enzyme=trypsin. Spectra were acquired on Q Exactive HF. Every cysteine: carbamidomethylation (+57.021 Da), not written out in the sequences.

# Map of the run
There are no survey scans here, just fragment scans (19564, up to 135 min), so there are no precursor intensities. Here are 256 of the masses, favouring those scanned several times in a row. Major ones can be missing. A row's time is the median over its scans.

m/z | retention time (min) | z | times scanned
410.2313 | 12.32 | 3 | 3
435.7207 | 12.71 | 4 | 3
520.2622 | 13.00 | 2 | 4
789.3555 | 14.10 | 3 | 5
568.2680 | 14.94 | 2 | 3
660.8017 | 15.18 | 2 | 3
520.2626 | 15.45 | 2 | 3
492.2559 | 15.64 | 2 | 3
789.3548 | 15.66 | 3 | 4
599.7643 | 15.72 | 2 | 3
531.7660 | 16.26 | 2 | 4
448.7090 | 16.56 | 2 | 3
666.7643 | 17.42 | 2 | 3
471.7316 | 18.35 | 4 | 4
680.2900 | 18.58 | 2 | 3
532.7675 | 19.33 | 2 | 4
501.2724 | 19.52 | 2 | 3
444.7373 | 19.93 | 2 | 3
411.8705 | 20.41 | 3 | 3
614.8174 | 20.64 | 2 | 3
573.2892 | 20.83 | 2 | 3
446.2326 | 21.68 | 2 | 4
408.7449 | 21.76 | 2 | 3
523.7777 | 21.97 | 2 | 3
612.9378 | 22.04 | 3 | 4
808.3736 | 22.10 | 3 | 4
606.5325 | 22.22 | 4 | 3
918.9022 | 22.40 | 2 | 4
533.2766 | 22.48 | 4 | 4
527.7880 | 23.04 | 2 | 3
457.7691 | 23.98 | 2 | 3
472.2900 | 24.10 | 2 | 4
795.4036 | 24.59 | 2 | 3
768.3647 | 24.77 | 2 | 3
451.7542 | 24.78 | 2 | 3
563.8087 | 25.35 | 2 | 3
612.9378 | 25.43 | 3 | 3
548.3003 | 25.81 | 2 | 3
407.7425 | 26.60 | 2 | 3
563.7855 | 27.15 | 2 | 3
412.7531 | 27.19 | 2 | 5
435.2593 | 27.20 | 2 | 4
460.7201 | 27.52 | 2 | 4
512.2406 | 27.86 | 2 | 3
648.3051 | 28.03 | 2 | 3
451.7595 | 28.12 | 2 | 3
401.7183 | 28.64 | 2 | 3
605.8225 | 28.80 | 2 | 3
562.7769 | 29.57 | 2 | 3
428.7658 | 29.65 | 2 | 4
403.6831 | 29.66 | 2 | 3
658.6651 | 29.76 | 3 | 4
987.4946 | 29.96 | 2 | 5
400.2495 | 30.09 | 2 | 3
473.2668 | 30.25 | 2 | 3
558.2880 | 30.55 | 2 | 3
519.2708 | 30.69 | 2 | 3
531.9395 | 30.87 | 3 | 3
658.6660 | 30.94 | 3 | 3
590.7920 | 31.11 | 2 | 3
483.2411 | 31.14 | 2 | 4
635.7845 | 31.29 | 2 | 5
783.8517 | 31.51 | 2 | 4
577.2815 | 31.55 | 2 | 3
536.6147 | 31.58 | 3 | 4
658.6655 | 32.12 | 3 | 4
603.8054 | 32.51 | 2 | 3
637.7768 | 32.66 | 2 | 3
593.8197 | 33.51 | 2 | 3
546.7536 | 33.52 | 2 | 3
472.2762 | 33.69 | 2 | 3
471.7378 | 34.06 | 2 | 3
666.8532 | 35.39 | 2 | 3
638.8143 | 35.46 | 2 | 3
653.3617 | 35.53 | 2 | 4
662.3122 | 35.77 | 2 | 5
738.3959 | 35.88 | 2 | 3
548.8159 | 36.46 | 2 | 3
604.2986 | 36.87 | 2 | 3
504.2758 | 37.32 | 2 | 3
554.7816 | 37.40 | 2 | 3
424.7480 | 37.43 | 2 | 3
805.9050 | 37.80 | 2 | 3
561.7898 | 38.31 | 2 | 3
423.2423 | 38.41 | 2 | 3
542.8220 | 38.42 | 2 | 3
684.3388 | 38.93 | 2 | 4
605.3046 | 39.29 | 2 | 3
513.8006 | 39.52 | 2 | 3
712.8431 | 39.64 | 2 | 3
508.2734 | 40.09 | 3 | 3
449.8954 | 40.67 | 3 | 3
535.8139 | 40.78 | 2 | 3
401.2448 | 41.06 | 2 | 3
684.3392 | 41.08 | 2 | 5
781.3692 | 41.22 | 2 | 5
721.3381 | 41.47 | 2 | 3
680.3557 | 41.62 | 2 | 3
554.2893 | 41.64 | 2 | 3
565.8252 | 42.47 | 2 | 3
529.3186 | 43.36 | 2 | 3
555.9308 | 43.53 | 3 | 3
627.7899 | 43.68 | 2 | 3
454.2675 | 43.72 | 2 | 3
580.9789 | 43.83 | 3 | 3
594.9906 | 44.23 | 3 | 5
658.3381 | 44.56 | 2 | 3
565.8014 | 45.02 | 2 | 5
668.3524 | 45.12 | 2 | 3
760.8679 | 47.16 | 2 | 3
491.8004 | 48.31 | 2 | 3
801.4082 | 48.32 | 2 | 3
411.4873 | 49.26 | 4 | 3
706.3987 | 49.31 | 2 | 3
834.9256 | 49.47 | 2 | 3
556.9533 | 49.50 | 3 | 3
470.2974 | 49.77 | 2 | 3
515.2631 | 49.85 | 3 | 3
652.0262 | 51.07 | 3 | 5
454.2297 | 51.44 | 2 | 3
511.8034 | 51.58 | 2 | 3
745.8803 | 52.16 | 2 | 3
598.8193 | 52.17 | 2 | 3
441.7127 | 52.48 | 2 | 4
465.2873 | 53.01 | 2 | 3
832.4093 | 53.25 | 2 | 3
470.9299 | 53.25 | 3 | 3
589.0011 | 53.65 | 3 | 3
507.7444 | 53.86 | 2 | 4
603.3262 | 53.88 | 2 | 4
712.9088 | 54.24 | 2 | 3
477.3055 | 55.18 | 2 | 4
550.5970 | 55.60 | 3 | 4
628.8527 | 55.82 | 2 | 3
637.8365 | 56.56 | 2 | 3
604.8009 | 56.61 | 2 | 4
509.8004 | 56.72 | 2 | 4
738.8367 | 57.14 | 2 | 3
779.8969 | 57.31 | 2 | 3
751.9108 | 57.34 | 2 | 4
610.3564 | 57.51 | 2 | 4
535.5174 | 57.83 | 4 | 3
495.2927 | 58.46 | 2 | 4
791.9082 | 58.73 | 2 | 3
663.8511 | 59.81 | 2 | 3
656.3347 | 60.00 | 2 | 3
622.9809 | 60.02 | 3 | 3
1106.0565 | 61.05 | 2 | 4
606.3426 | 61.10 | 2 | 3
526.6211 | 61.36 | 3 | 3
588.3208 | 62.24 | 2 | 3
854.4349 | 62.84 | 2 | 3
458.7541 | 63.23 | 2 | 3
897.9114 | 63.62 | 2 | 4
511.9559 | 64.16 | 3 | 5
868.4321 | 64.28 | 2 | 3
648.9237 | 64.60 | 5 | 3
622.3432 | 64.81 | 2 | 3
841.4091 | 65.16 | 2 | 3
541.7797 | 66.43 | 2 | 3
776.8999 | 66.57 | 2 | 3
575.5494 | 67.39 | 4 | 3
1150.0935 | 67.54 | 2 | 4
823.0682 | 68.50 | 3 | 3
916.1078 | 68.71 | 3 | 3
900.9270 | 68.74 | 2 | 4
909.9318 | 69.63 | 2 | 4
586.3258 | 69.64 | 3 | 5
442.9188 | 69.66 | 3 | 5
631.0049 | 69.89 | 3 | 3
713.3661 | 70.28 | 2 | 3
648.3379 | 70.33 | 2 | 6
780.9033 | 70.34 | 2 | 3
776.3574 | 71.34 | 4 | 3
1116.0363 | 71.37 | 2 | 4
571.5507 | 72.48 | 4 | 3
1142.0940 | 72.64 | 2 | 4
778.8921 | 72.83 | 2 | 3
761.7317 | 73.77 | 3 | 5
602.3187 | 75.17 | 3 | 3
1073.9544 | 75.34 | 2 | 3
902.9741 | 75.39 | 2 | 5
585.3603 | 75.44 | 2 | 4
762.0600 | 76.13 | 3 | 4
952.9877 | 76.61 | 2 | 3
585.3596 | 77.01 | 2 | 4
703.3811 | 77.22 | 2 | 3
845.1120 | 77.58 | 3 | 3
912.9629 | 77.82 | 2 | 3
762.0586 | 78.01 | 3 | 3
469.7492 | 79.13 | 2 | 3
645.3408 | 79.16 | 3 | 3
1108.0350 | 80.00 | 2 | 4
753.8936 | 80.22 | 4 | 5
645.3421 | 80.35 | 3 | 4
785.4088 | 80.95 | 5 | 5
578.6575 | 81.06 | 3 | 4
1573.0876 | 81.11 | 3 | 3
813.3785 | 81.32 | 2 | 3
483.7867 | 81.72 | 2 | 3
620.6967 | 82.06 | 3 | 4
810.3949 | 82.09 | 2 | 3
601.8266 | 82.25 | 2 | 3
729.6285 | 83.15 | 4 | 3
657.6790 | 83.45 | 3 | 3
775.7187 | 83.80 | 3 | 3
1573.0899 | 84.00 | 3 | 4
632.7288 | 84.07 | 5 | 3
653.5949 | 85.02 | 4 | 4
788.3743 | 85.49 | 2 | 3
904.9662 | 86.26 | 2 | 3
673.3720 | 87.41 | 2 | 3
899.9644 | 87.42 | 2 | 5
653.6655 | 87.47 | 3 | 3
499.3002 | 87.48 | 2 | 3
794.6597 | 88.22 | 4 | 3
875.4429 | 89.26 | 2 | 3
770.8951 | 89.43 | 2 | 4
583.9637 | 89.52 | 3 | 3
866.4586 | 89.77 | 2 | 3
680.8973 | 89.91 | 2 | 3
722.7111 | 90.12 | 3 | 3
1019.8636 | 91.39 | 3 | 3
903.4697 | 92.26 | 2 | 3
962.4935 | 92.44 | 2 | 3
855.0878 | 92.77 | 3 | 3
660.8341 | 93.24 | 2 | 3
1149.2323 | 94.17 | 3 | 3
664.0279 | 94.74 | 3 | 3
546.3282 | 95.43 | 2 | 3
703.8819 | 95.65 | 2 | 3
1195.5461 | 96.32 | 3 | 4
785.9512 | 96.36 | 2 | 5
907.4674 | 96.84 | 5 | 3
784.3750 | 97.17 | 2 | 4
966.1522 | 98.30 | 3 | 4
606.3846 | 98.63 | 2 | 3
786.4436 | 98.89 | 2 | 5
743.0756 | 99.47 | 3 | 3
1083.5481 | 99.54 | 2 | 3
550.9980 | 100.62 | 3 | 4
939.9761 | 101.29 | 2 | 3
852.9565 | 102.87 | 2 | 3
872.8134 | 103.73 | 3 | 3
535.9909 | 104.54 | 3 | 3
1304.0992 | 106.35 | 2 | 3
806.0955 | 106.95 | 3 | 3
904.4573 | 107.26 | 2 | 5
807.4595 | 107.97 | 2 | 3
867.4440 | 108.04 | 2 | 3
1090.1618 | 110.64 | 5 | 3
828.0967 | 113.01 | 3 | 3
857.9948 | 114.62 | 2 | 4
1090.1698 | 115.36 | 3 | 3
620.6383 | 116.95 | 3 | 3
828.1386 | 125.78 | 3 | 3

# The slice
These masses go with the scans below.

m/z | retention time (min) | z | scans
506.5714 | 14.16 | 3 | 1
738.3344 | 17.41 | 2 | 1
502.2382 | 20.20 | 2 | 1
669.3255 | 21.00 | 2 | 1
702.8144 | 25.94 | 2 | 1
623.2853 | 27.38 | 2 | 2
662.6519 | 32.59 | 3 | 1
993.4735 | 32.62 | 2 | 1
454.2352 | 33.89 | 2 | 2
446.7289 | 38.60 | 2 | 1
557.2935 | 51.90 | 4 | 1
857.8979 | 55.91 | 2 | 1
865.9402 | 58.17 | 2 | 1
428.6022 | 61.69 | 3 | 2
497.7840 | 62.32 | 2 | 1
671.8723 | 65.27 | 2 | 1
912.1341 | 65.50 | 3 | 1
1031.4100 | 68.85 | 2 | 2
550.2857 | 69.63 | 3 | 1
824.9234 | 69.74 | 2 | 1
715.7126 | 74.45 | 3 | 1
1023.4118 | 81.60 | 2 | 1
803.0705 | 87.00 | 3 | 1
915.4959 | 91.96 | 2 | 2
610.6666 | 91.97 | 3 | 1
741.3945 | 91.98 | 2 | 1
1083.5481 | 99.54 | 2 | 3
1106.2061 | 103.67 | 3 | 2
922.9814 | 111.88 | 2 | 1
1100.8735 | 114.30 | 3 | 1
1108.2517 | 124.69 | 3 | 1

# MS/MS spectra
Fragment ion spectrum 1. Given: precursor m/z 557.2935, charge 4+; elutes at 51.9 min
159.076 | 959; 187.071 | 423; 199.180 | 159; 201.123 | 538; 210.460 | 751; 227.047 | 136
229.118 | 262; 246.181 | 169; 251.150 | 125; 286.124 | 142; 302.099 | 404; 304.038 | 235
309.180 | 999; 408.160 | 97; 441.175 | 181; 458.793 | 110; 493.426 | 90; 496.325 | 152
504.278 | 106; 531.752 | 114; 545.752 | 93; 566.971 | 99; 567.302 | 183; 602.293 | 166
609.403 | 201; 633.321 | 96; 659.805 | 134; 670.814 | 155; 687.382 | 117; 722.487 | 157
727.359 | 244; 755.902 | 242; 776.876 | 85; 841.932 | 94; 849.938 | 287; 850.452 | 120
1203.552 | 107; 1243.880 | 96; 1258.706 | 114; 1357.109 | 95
Best match: DADLISTHDVQDGHIIHLVK
How sure: confident
Alternatives: -
Matched peaks: a2+ 159.076 | b2+ 187.071 | y2+ 246.181 | b3+ 302.099 | int(STHD) 441.175 | y8++ 458.793 | y4+ 496.325 | y13+++ 504.278 | y15+++ 566.971 | y15+++ 13C 567.302 | y5+ 609.403 | y12++ 687.382 | y6+ 722.487 | y13++ 755.902 | y15++ 849.938 | y11+ 1258.706

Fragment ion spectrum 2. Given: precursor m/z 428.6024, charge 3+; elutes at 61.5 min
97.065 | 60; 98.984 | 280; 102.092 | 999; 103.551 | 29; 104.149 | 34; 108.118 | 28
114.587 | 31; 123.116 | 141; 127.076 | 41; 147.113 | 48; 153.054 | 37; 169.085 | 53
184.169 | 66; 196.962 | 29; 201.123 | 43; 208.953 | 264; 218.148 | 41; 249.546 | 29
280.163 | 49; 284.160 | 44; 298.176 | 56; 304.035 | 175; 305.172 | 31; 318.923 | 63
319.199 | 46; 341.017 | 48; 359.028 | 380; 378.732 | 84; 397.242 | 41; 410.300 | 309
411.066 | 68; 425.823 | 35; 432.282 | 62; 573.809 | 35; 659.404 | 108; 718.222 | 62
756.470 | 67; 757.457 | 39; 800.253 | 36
Best match: LTTVLPGAVLTAK
How sure: probable
Alternatives: -
Matched peaks: y1+ 147.113 | y2-NH3+ 201.123 | y2+ 218.148 | b3-H2O+ 298.176 | y3+ 319.199 | y8++ 378.732 | b4-H2O+ 397.242 | y4+ 432.282 | y7+ 659.404 | y8+ 756.470

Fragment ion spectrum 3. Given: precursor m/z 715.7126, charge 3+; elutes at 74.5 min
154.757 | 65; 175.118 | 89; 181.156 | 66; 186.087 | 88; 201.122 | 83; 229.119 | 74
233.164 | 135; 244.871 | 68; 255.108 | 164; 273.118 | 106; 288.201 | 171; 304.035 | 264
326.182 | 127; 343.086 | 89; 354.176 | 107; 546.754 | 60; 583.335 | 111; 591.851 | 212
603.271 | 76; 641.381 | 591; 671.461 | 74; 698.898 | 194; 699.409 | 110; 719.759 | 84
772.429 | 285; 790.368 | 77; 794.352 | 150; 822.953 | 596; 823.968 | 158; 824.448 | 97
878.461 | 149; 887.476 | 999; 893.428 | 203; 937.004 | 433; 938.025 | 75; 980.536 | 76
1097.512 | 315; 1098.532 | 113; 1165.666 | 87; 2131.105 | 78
Best match: AGGSVETFDVPRVDGVLALSR
How sure: probable
Alternatives: -
Matched peaks: y1+ 175.118 | b3+ 186.087 | int(LS) 201.122 | int(VE) 229.119 | b4-H2O+ 255.108 | b4+ 273.118 | b5-H2O+ 354.176 | y11-NH3++ 583.335 | y11++ 591.851 | y12++ 641.381 | y13++ 698.898 | y14++ 772.429 | y15++ 822.953 | y16-H2O++ 878.461 | y16++ 887.476 | y17++ 937.004 | y18++ 980.536 | y11-NH3+ 1165.666

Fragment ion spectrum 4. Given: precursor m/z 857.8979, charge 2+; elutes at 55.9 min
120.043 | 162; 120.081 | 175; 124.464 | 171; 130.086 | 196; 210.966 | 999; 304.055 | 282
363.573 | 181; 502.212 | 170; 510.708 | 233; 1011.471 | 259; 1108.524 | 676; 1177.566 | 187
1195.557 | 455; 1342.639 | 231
Best match: EATAFSPSFETGSIDR
How sure: probable
Alternatives: -
Matched peaks: F immonium 120.081 | y9+ 1011.471 | y10+ 1108.524 | y11-H2O+ 1177.566 | y11+ 1195.557 | y12+ 1342.639

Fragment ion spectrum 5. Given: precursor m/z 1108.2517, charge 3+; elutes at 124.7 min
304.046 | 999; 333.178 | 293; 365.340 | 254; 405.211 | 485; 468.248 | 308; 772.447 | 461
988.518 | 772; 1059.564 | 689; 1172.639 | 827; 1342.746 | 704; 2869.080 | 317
Best match: LYQVEYALEAINNASSTLGILATDGVVLAADK
How sure: possible
Alternatives: -
Matched peaks: y3+ 333.178 | b3+ 405.211 | y8+ 772.447 | y10+ 988.518 | y11+ 1059.564 | y12+ 1172.639 | y14+ 1342.746

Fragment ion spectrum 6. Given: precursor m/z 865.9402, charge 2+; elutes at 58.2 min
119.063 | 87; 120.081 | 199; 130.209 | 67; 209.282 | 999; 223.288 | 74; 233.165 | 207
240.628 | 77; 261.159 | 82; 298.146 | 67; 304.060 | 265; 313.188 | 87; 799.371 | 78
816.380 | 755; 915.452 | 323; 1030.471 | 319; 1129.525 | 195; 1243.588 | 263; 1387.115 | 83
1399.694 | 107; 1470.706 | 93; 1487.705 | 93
Best match: FIAGVNVDVPGTEEQR
How sure: probable
Alternatives: -
Matched peaks: F immonium 120.081 | a2+ 233.165 | b2+ 261.159 | int(VNV) 313.188 | y7-NH3+ 799.371 | y7+ 816.380 | y8+ 915.452 | y9+ 1030.471 | y11+ 1243.588 | y13+ 1399.694 | y14+ 1470.706

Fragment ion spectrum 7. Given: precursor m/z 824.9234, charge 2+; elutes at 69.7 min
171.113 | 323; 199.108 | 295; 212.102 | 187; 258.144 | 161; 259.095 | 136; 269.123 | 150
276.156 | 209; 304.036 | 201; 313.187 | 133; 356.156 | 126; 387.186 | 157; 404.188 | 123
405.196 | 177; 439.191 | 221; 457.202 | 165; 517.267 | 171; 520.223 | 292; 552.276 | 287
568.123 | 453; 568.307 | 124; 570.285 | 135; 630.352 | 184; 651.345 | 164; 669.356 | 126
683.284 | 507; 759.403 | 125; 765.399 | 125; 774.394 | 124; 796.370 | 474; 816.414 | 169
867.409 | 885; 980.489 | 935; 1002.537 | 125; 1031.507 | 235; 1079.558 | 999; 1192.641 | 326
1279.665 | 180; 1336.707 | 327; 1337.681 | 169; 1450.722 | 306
Best match: TPNGSIVIALYDEEK
How sure: confident
Alternatives: -
Matched peaks: a2+ 171.113 | b2+ 199.108 | int(PN) 212.102 | y2-H2O+ 258.144 | int(PNG) 269.123 | y2+ 276.156 | int(PNGS) 356.156 | y3-H2O+ 387.186 | y3+ 405.196 | b5-H2O+ 439.191 | b5+ 457.202 | y4+ 520.223 | b6-H2O+ 552.276 | int(PNGSIV) 568.307 | b6+ 570.285 | b7-H2O+ 651.345 | b7+ 669.356 | y5+ 683.284 | y14-H2O++ 765.399 | y14++ 774.394 | y6+ 796.370 | p-NH3++ 816.414 | y7+ 867.409 | y8+ 980.489 | y9+ 1079.558 | y10+ 1192.641 | y11+ 1279.665 | y12+ 1336.707
Another precursor seems to contribute: IAQLEEELEEEQGNTELINDR/3 at m/z 824.73, with b3+ 313.187 | y3+ 404.188 | y4+ 517.267 | y5+ 630.352 | y9+ 1031.507

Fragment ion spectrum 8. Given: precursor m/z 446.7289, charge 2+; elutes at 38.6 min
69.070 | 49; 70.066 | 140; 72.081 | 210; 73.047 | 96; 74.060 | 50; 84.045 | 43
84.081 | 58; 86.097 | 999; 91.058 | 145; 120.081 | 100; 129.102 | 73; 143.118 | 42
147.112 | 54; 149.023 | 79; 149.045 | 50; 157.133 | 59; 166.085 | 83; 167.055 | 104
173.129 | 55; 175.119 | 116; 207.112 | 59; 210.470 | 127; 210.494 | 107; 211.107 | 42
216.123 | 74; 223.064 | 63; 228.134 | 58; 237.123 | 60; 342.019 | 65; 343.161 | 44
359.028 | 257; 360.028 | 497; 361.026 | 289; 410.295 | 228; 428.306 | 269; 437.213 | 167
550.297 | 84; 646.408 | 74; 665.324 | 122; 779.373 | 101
Best match: NLDLFDR
How sure: probable
Alternatives: -
Matched peaks: L/I immonium 86.097 | F immonium 120.081 | y1+ 175.119 | b2-NH3+ 211.107 | b2+ 228.134 | b3+ 343.161 | y3+ 437.213 | y4+ 550.297 | y5+ 665.324

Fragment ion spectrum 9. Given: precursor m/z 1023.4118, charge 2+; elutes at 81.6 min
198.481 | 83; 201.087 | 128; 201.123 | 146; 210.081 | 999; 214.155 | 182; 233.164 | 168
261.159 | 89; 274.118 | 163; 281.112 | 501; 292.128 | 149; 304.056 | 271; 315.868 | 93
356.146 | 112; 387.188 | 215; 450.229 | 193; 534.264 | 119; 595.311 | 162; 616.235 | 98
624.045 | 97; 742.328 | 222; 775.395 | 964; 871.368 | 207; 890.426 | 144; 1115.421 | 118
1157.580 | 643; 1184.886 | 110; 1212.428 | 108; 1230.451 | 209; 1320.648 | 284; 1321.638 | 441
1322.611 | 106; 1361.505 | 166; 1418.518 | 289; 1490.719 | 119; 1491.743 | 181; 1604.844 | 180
Best match: KEEPEEEEDDMGFSLFD
How sure: confident
Alternatives: -
Matched peaks: int(GFS-H2O) 274.118 | y2+ 281.112 | int(GFS) 292.128 | int(EEP) 356.146 | b3+ 387.188 | b6+ 742.328 | b7+ 871.368 | b9+ 1115.421 | b10+ 1230.451 | b11+ 1361.505 | b12+ 1418.518
Another precursor seems to contribute: QIAELGIYPAVDPLDSTSR/2 at m/z 1023.03, with y4+ 450.229 | y7+ 775.395 | y11+ 1157.580 | y12+ 1320.648

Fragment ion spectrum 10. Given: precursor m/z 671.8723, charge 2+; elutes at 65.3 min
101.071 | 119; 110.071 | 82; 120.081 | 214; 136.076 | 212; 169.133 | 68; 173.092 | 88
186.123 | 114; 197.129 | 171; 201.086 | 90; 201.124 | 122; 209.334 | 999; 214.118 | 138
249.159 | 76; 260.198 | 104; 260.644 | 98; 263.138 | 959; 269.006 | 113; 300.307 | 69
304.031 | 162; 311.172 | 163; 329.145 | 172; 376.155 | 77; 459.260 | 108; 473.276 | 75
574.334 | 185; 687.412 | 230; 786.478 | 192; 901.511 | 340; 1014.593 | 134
Best match: AEQLDVLTQLGR
How sure: confident
Alternatives: -
Matched peaks: Q immonium 101.071 | a2+ 173.092 | b2+ 201.086 | b3+ 329.145 | y4+ 473.276 | y5+ 574.334 | y6+ 687.412 | y7+ 786.478 | y8+ 901.511 | y9+ 1014.593

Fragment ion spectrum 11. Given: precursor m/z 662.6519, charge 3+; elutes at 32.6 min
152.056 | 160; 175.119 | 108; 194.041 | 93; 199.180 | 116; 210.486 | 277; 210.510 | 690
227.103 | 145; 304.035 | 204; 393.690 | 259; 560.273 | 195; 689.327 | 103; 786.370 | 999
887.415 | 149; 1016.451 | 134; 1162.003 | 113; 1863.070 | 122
Best match: LLNATAEEQETPEEAANR
How sure: probable
Alternatives: -
Matched peaks: y1+ 175.119 | a2+ 199.180 | int(PE) 227.103 | y7++ 393.690 | y5+ 560.273 | y6+ 689.327 | y7+ 786.370 | y8+ 887.415 | y9+ 1016.451

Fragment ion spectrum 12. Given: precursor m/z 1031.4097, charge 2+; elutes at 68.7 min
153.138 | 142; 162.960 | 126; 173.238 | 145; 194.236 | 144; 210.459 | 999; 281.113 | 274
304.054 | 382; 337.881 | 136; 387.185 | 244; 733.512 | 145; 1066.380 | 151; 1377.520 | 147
Relative to scan 9, the neutral mass is about 16.00 Da heavier. The peaks in common include scan 9's b3+ and y2+. Shifted by that mass: that scan's b11+ to 1377.520.
Best match: KEEPEEEEDDM[Oxidation]GFSLFD
How sure: possible
Alternatives: -
Matched peaks: y2+ 281.113 | b3+ 387.185 | b11+ 1377.520

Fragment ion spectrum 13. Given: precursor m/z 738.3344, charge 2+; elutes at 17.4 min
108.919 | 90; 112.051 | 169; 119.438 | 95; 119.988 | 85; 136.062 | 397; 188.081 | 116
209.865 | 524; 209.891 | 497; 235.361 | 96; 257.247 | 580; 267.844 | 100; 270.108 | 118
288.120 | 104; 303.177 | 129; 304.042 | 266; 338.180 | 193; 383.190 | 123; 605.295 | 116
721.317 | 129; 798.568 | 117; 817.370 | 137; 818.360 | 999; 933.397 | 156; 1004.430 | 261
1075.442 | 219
Best match: EASLAADPSSEDQR
How sure: probable
Alternatives: -
Matched peaks: b3-H2O+ 270.108 | b3+ 288.120 | y2+ 303.177 | b4-H2O+ 383.190 | y6+ 721.317 | y7+ 818.360 | y8+ 933.397 | y9+ 1004.430

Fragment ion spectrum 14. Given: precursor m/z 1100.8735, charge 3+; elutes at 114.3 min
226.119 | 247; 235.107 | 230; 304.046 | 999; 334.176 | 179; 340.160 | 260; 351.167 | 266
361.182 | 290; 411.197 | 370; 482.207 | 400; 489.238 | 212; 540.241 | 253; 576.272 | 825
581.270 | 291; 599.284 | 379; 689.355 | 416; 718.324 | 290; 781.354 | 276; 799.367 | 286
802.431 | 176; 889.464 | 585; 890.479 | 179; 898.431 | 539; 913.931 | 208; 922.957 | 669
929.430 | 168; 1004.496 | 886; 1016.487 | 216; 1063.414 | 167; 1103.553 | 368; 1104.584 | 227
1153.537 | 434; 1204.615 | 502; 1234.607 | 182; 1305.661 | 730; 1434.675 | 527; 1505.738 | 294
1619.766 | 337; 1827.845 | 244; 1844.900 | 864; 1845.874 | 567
Best match: EPAAMVEAVTATVWPQNAETTVDSLLSQGER
How sure: confident
Alternatives: -
Matched peaks: int(PQ) 226.119 | int(PQN) 340.160 | b4-H2O+ 351.167 | y3+ 361.182 | int(PQNA) 411.197 | b5-H2O+ 482.207 | y4+ 489.238 | int(PQNAE) 540.241 | y5+ 576.272 | b6-H2O+ 581.270 | b6+ 599.284 | y6+ 689.355 | b8-H2O+ 781.354 | b8+ 799.367 | y7+ 802.431 | y8+ 889.464 | b9+ 898.431 | y17++ 922.957 | y9+ 1004.496 | y11+ 1204.615 | y12+ 1305.661 | y14+ 1505.738 | y15+ 1619.766 | y17+ 1844.900

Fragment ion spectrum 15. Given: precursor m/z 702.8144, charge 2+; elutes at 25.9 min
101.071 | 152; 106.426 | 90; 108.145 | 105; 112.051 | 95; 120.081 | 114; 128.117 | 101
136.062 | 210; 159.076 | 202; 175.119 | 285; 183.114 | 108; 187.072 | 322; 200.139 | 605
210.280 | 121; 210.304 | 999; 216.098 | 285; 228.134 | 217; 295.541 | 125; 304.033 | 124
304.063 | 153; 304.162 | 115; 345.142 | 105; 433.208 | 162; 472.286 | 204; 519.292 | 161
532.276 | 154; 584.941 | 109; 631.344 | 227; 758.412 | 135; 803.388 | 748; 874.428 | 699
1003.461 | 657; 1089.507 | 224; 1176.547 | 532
Best match: DASQEAGDVVEER
How sure: confident
Alternatives: -
Matched peaks: Q immonium 101.071 | a2+ 159.076 | y1+ 175.119 | b2+ 187.072 | int(SQ) 216.098 | y2+ 304.162 | int(SQE) 345.142 | y3+ 433.208 | y4+ 532.276 | y5+ 631.344 | y7+ 803.388 | y8+ 874.428 | y9+ 1003.461

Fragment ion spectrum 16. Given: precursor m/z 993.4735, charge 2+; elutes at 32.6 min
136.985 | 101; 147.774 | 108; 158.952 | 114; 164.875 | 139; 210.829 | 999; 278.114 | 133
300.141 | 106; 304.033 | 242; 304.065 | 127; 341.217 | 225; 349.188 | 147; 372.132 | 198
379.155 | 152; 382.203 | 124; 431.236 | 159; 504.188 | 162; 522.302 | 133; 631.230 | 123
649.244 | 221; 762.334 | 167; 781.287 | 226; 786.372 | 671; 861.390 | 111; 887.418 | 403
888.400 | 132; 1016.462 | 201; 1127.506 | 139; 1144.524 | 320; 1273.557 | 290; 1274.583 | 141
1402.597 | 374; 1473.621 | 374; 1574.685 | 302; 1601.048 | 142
Same neutral mass as scan 11, at another charge and at about the same time. Recurring here: scan 11's y7+, y8+ and y9+.
Best match: LLNATAEEQETPEEAANR
How sure: confident
Alternatives: -
Matched peaks: b3+ 341.217 | y4+ 431.236 | y7+ 786.372 | y8+ 887.418 | y9+ 1016.462 | y10-NH3+ 1127.506 | y10+ 1144.524 | y11+ 1273.557 | y12+ 1402.597 | y13+ 1473.621 | y14+ 1574.685

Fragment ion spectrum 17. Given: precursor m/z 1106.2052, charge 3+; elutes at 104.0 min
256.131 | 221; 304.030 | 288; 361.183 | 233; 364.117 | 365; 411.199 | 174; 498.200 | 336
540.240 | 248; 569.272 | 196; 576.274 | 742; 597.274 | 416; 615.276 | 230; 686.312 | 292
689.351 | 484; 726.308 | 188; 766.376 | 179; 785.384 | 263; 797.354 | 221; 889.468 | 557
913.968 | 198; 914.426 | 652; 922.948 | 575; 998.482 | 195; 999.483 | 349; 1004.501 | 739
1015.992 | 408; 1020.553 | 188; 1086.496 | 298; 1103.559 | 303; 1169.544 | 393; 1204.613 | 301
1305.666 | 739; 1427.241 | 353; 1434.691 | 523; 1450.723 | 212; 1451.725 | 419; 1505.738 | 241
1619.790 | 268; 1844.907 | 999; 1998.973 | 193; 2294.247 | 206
Relative to scan 14, the neutral mass is about 16.00 Da heavier. The peaks in common include scan 14's y8+, y9+, y11+, y12+, y14+, y15+, y17+ and y17++. Moved by the same mass: that scan's b6+ to 615.276, b9+ to 914.426.
Best match: EPAAM[Oxidation]VEAVTATVWPQNAETTVDSLLSQGER
How sure: confident
Alternatives: -
Matched peaks: y3+ 361.183 | int(PQNA) 411.199 | b5-H2O+ 498.200 | int(PQNAE) 540.240 | y5+ 576.274 | b6-H2O+ 597.274 | b6+ 615.276 | y6+ 689.351 | b7-H2O+ 726.308 | b8-H2O+ 797.354 | y8+ 889.468 | b9+ 914.426 | y17++ 922.948 | y9+ 1004.501 | y18++ 1015.992 | b11+ 1086.496 | y10+ 1103.559 | b12-H2O+ 1169.544 | y11+ 1204.613 | y12+ 1305.666 | y13+ 1434.691 | y14+ 1505.738 | y15+ 1619.790 | y17+ 1844.907

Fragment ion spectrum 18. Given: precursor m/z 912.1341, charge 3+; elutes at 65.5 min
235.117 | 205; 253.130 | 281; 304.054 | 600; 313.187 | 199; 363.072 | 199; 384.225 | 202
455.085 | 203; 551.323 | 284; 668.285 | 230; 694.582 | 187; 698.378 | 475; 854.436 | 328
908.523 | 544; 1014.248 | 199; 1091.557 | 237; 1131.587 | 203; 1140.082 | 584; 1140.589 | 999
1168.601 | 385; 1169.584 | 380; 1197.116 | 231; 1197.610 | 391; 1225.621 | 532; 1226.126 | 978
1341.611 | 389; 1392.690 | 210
Best match: GVQGGGPPARPPSPSPEEEPIFGTFVK
How sure: probable
Alternatives: -
Matched peaks: y5+ 551.323 | y6+ 698.378 | y8+ 908.523 | y20++ 1091.557 | y21-NH3++ 1131.587 | y21++ 1140.082 | b13-H2O+ 1140.589 | y22++ 1168.601 | y23++ 1197.116 | y23++ 13C 1197.610 | y24++ 1225.621 | y24++ 13C 1226.126 | y12+ 1392.690

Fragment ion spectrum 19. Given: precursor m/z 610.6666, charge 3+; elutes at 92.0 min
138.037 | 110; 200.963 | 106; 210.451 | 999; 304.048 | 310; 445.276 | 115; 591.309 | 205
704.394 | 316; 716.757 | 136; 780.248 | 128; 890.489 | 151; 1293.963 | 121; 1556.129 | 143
Best match: VLDSTPVLDSVLSESLR
How sure: possible
Alternatives: -
Matched peaks: y5+ 591.309 | y6+ 704.394 | y8+ 890.489

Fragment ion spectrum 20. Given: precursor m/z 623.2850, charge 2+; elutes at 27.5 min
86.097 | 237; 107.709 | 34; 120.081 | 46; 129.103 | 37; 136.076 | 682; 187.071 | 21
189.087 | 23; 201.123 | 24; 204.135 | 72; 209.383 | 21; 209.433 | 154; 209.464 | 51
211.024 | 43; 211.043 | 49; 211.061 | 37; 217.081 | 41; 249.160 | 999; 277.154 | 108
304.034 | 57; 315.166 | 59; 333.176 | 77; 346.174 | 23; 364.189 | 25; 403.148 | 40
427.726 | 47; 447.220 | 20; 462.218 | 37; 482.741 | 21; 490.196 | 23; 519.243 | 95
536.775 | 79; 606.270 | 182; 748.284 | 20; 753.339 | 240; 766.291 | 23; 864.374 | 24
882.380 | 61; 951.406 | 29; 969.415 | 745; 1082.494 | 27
Best match: YISEFSGEEGK
How sure: confident
Alternatives: -
Matched peaks: L/I immonium 86.097 | F immonium 120.081 | y1-H2O+ 129.103 | Y immonium 136.076 | int(GE) 187.071 | int(SE-CO) 189.087 | int(IS) 201.123 | y2+ 204.135 | int(SE) 217.081 | a2+ 249.160 | b2+ 277.154 | y3-H2O+ 315.166 | y3+ 333.176 | b3-H2O+ 346.174 | b3+ 364.189 | int(SGEE) 403.148 | y4+ 462.218 | y5+ 519.243 | y6+ 606.270 | y7+ 753.339 | y8-H2O+ 864.374 | y8+ 882.380 | y9-H2O+ 951.406 | y9+ 969.415 | y10+ 1082.494

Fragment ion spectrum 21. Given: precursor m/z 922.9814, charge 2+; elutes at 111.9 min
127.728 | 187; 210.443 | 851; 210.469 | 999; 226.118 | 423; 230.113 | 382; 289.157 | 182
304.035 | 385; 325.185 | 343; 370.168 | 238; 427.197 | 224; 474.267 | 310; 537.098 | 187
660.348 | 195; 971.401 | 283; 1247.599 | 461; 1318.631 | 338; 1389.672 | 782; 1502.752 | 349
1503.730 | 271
Best match: AATVIAADDMLLWALDR
How sure: probable
Alternatives: -
Matched peaks: b3-H2O+ 226.118 | b4-H2O+ 325.185 | y4+ 474.267 | y5+ 660.348 | y10+ 1247.599 | y11+ 1318.631 | y12+ 1389.672 | y13+ 1502.752

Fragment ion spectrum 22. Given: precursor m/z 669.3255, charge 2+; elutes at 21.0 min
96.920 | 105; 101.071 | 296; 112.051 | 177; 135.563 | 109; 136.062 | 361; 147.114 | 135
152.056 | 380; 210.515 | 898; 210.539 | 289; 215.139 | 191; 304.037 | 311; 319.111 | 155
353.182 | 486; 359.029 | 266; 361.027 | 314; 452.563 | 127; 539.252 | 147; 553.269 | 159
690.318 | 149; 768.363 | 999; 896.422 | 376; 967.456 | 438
Best match: ELQAQGSASGFSR
How sure: probable
Alternatives: -
Matched peaks: Q immonium 101.071 | a2+ 215.139 | b3-H2O+ 353.182 | y11-H2O++ 539.252 | y5+ 553.269 | y8+ 768.363 | y9+ 896.422 | y10+ 967.456

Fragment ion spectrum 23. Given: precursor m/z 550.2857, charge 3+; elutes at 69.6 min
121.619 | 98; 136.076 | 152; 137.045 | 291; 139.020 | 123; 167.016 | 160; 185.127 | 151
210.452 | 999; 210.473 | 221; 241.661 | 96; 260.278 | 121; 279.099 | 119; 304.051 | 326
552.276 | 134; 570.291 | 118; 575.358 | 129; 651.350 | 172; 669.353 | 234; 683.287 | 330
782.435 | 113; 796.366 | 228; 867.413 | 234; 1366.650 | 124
The same neutral mass as scan 7, at another charge and at about the same time. Recurring here: scan 7's b6+, b7+, y5+, y6+ and y7+.
Best match: TPNGSIVIALYDEEK
How sure: probable
Alternatives: -
Matched peaks: Y immonium 136.076 | b6-H2O+ 552.276 | b6+ 570.291 | b7-H2O+ 651.350 | b7+ 669.353 | y5+ 683.287 | b8+ 782.435 | y6+ 796.366 | y7+ 867.413

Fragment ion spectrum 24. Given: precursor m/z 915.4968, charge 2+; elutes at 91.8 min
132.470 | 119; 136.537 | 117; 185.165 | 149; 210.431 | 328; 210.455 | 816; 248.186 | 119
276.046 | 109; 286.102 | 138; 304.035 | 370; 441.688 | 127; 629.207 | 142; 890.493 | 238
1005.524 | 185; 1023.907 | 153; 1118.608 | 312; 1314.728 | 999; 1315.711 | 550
Best match: VLDSTPVLDSVLSESLR
How sure: probable
Alternatives: -
Matched peaks: a2+ 185.165 | y8+ 890.493 | y9+ 1005.524 | y10+ 1118.608 | y12+ 1314.728

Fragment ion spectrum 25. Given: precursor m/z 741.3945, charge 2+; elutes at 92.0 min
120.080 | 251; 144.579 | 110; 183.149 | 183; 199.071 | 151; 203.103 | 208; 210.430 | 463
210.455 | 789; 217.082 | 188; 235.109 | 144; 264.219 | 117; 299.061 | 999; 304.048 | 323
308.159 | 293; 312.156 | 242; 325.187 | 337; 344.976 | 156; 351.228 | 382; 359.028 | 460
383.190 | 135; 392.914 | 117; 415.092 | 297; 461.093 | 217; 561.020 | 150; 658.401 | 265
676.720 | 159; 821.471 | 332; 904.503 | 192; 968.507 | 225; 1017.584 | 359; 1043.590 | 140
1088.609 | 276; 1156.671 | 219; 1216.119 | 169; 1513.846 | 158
Best match: ESIALM[Oxidation]YWLLAR
How sure: probable
Alternatives: -
Matched peaks: b2-H2O+ 199.071 | b2+ 217.082 | b3-H2O+ 312.156 | b4-H2O+ 383.190 | y5+ 658.401 | y6+ 821.471 | y7-CH4SO+ 904.503 | y7+ 968.507 | y8-CH4SO+ 1017.584

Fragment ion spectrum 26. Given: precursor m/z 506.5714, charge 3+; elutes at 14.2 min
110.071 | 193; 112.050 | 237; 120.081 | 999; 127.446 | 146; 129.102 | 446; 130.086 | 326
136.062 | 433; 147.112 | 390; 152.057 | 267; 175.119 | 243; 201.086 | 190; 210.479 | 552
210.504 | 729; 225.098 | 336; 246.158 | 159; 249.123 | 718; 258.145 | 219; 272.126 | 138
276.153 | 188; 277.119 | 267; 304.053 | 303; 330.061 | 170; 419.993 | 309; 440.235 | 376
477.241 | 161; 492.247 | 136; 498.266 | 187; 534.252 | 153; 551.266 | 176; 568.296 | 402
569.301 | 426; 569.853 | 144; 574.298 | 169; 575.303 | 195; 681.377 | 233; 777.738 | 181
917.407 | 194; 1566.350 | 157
Best match: FEEEGGSTIQGHAR
How sure: confident
Alternatives: -
Matched peaks: H immonium 110.071 | F immonium 120.081 | y1+ 175.119 | y2+ 246.158 | a2+ 249.123 | b2+ 277.119 | y4+ 440.235 | y10++ 492.247 | y5-NH3+ 551.266 | y5+ 568.296 | y6+ 681.377

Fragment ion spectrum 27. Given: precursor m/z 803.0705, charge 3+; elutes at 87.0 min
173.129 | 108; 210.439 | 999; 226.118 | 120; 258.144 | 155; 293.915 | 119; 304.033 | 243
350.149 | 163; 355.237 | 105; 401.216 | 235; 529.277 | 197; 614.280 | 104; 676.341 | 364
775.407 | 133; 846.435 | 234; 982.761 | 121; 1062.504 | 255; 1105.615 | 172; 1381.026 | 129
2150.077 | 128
Best match: WYLQAGTPEVTVSEAVFQPER
How sure: probable
Alternatives: -
Matched peaks: b2+ 350.149 | y3+ 401.216 | y4+ 529.277 | y5+ 676.341 | y6+ 775.407 | y7+ 846.435 | y9+ 1062.504

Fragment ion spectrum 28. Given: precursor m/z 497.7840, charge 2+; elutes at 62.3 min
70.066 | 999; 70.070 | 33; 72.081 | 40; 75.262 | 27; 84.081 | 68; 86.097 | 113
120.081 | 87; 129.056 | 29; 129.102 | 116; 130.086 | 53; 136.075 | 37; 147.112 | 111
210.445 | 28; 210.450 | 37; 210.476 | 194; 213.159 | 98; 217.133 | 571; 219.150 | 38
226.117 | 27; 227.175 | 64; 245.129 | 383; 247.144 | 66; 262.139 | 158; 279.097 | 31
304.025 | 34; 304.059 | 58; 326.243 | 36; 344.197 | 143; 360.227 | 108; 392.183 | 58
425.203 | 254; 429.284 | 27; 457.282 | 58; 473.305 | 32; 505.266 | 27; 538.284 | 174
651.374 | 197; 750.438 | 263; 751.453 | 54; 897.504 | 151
Best match: PFVLLYDK
How sure: confident
Alternatives: -
Matched peaks: P immonium 70.066 | V immonium 72.081 | K-NH3 immonium 84.081 | L/I immonium 86.097 | F immonium 120.081 | y1-H2O+ 129.102 | y1-NH3+ 130.086 | Y immonium 136.075 | y1+ 147.112 | int(VL) 213.159 | a2+ 217.133 | int(FV-CO) 219.150 | int(LL) 227.175 | b2+ 245.129 | int(FV) 247.144 | y2+ 262.139 | int(YD) 279.097 | int(VLL) 326.243 | b3+ 344.197 | int(FVL) 360.227 | int(LYD) 392.183 | y3+ 425.203 | a4+ 429.284 | b4+ 457.282 | int(LLYD) 505.266 | y4+ 538.284 | y5+ 651.374 | y6+ 750.438 | y7+ 897.504

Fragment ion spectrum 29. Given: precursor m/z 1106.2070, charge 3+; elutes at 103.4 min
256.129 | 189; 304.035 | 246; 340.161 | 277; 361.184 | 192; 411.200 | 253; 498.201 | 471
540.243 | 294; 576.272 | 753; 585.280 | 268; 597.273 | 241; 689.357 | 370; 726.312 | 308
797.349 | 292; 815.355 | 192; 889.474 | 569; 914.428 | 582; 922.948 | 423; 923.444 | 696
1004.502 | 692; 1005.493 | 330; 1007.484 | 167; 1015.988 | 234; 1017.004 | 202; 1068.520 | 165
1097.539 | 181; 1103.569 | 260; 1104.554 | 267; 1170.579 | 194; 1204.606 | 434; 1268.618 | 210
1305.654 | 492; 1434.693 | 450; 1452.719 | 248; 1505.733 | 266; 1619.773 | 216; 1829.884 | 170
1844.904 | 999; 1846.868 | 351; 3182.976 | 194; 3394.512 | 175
Same precursor as scan 17. Shared peaks include scan 17's y11+, y12+, y13+, y14+, y15+, y17+, y17++ and y18++.
Best match: EPAAM[Oxidation]VEAVTATVWPQNAETTVDSLLSQGER
How sure: confident
Alternatives: -
Matched peaks: int(PQN) 340.161 | y3+ 361.184 | int(PQNA) 411.200 | b5-H2O+ 498.201 | int(PQNAE) 540.243 | y5+ 576.272 | b6-H2O+ 597.273 | y6+ 689.357 | b7-H2O+ 726.312 | b8-H2O+ 797.349 | b8+ 815.355 | y8+ 889.474 | b9+ 914.428 | y17++ 922.948 | y17++ 13C 923.444 | y9+ 1004.502 | y18-NH3++ 1007.484 | y18++ 1015.988 | b11-H2O+ 1068.520 | y10+ 1103.569 | y11+ 1204.606 | b13-H2O+ 1268.618 | y12+ 1305.654 | y13+ 1434.693 | y14+ 1505.733 | y15+ 1619.773 | y17+ 1844.904

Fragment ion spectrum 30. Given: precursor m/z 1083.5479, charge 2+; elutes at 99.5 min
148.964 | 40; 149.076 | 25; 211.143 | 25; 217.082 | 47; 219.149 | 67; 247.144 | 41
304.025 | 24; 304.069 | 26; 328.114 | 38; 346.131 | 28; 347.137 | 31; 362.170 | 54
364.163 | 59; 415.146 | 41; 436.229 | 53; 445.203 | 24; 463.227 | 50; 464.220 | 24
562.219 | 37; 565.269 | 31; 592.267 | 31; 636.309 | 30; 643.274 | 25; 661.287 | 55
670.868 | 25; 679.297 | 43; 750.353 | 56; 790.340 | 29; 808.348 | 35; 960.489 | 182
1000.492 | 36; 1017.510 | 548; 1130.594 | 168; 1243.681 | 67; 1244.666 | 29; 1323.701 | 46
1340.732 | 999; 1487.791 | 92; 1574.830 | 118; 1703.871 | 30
Best match: FVDTESFPLLGPINAENFR
How sure: confident
Alternatives: -
Matched peaks: int(PL) 211.143 | int(DT) 217.082 | a2+ 219.149 | b2+ 247.144 | b3+ 362.170 | y3+ 436.229 | b4-H2O+ 445.203 | y4+ 565.269 | b5+ 592.267 | y5+ 636.309 | b6-H2O+ 661.287 | y12++ 670.868 | b6+ 679.297 | y6+ 750.353 | b7-H2O+ 808.348 | y8+ 960.489 | y9-NH3+ 1000.492 | y9+ 1017.510 | y10+ 1130.594 | y11+ 1243.681 | y12-NH3+ 1323.701 | y12+ 1340.732 | y13+ 1487.791 | y14+ 1574.830 | y15+ 1703.871

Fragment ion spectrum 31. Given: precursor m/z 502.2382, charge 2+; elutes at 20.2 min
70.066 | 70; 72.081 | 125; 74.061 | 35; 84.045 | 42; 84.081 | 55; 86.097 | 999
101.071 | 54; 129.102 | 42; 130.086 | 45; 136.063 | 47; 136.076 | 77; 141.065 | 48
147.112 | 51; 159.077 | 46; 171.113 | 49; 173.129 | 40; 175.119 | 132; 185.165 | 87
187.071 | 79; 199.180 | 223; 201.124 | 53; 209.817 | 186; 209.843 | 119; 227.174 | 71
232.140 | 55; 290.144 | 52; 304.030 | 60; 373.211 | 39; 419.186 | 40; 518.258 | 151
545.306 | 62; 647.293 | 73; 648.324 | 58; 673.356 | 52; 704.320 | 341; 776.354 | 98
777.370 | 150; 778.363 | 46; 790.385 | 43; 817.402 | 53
Best match: ADLGEVEDR
How sure: confident
Alternatives: -
Matched peaks: V immonium 72.081 | E-H2O immonium 84.045 | L/I immonium 86.097 | a2+ 159.077 | int(LG) 171.113 | y1+ 175.119 | b2+ 187.071 | y2+ 290.144 | y3+ 419.186 | y4+ 518.258 | y5+ 647.293 | y6+ 704.320 | y7+ 817.402

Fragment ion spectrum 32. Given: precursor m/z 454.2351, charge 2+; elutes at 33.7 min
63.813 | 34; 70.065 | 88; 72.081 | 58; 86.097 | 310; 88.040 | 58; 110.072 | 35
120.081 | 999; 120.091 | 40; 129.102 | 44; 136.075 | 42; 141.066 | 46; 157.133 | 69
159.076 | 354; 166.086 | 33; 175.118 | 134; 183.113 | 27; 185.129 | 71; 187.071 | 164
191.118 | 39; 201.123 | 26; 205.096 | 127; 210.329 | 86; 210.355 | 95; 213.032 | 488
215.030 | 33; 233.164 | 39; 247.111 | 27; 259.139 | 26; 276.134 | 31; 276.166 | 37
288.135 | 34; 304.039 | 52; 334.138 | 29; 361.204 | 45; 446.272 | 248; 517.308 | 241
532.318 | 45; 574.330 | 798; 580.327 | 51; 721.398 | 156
Best match: DAFGAGLTR
How sure: confident
Alternatives: -
Matched peaks: L/I immonium 86.097 | a1+ 88.040 | F immonium 120.081 | a2+ 159.076 | y1+ 175.118 | b2+ 187.071 | int(FG) 205.096 | y2-NH3+ 259.139 | int(AFG) 276.134 | y2+ 276.166 | b3+ 334.138 | y7++ 361.204 | y4+ 446.272 | y5+ 517.308 | y6+ 574.330 | y7+ 721.398

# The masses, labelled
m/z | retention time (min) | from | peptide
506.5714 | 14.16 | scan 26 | FEEEGGSTIQGHAR
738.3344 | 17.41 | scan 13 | EASLAADPSSEDQR
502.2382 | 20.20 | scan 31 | ADLGEVEDR
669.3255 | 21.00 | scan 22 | ELQAQGSASGFSR
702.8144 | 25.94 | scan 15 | DASQEAGDVVEER
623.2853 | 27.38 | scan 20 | YISEFSGEEGK
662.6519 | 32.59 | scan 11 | LLNATAEEQETPEEAANR
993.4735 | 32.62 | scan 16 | LLNATAEEQETPEEAANR
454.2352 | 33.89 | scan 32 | DAFGAGLTR
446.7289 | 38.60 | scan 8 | NLDLFDR
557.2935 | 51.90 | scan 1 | DADLISTHDVQDGHIIHLVK
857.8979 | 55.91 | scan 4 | EATAFSPSFETGSIDR
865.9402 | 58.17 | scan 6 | FIAGVNVDVPGTEEQR
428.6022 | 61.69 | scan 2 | LTTVLPGAVLTAK
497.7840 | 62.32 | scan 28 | PFVLLYDK
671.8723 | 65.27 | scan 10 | AEQLDVLTQLGR
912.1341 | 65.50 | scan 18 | GVQGGGPPARPPSPSPEEEPIFGTFVK
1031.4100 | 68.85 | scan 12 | KEEPEEEEDDM[Oxidation]GFSLFD (uncertain)
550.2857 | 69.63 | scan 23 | TPNGSIVIALYDEEK
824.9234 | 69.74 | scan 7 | TPNGSIVIALYDEEK
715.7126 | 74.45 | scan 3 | AGGSVETFDVPRVDGVLALSR
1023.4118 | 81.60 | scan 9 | KEEPEEEEDDMGFSLFD
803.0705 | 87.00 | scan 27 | WYLQAGTPEVTVSEAVFQPER
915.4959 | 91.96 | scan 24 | VLDSTPVLDSVLSESLR
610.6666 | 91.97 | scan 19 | VLDSTPVLDSVLSESLR (uncertain)
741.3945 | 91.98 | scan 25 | ESIALM[Oxidation]YWLLAR
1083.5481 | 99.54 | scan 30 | FVDTESFPLLGPINAENFR
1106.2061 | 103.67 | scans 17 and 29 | EPAAM[Oxidation]VEAVTATVWPQNAETTVDSLLSQGER
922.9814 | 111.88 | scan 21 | AATVIAADDMLLWALDR
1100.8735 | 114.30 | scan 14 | EPAAMVEAVTATVWPQNAETTVDSLLSQGER
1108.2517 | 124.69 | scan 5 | LYQVEYALEAINNASSTLGILATDGVVLAADK (uncertain)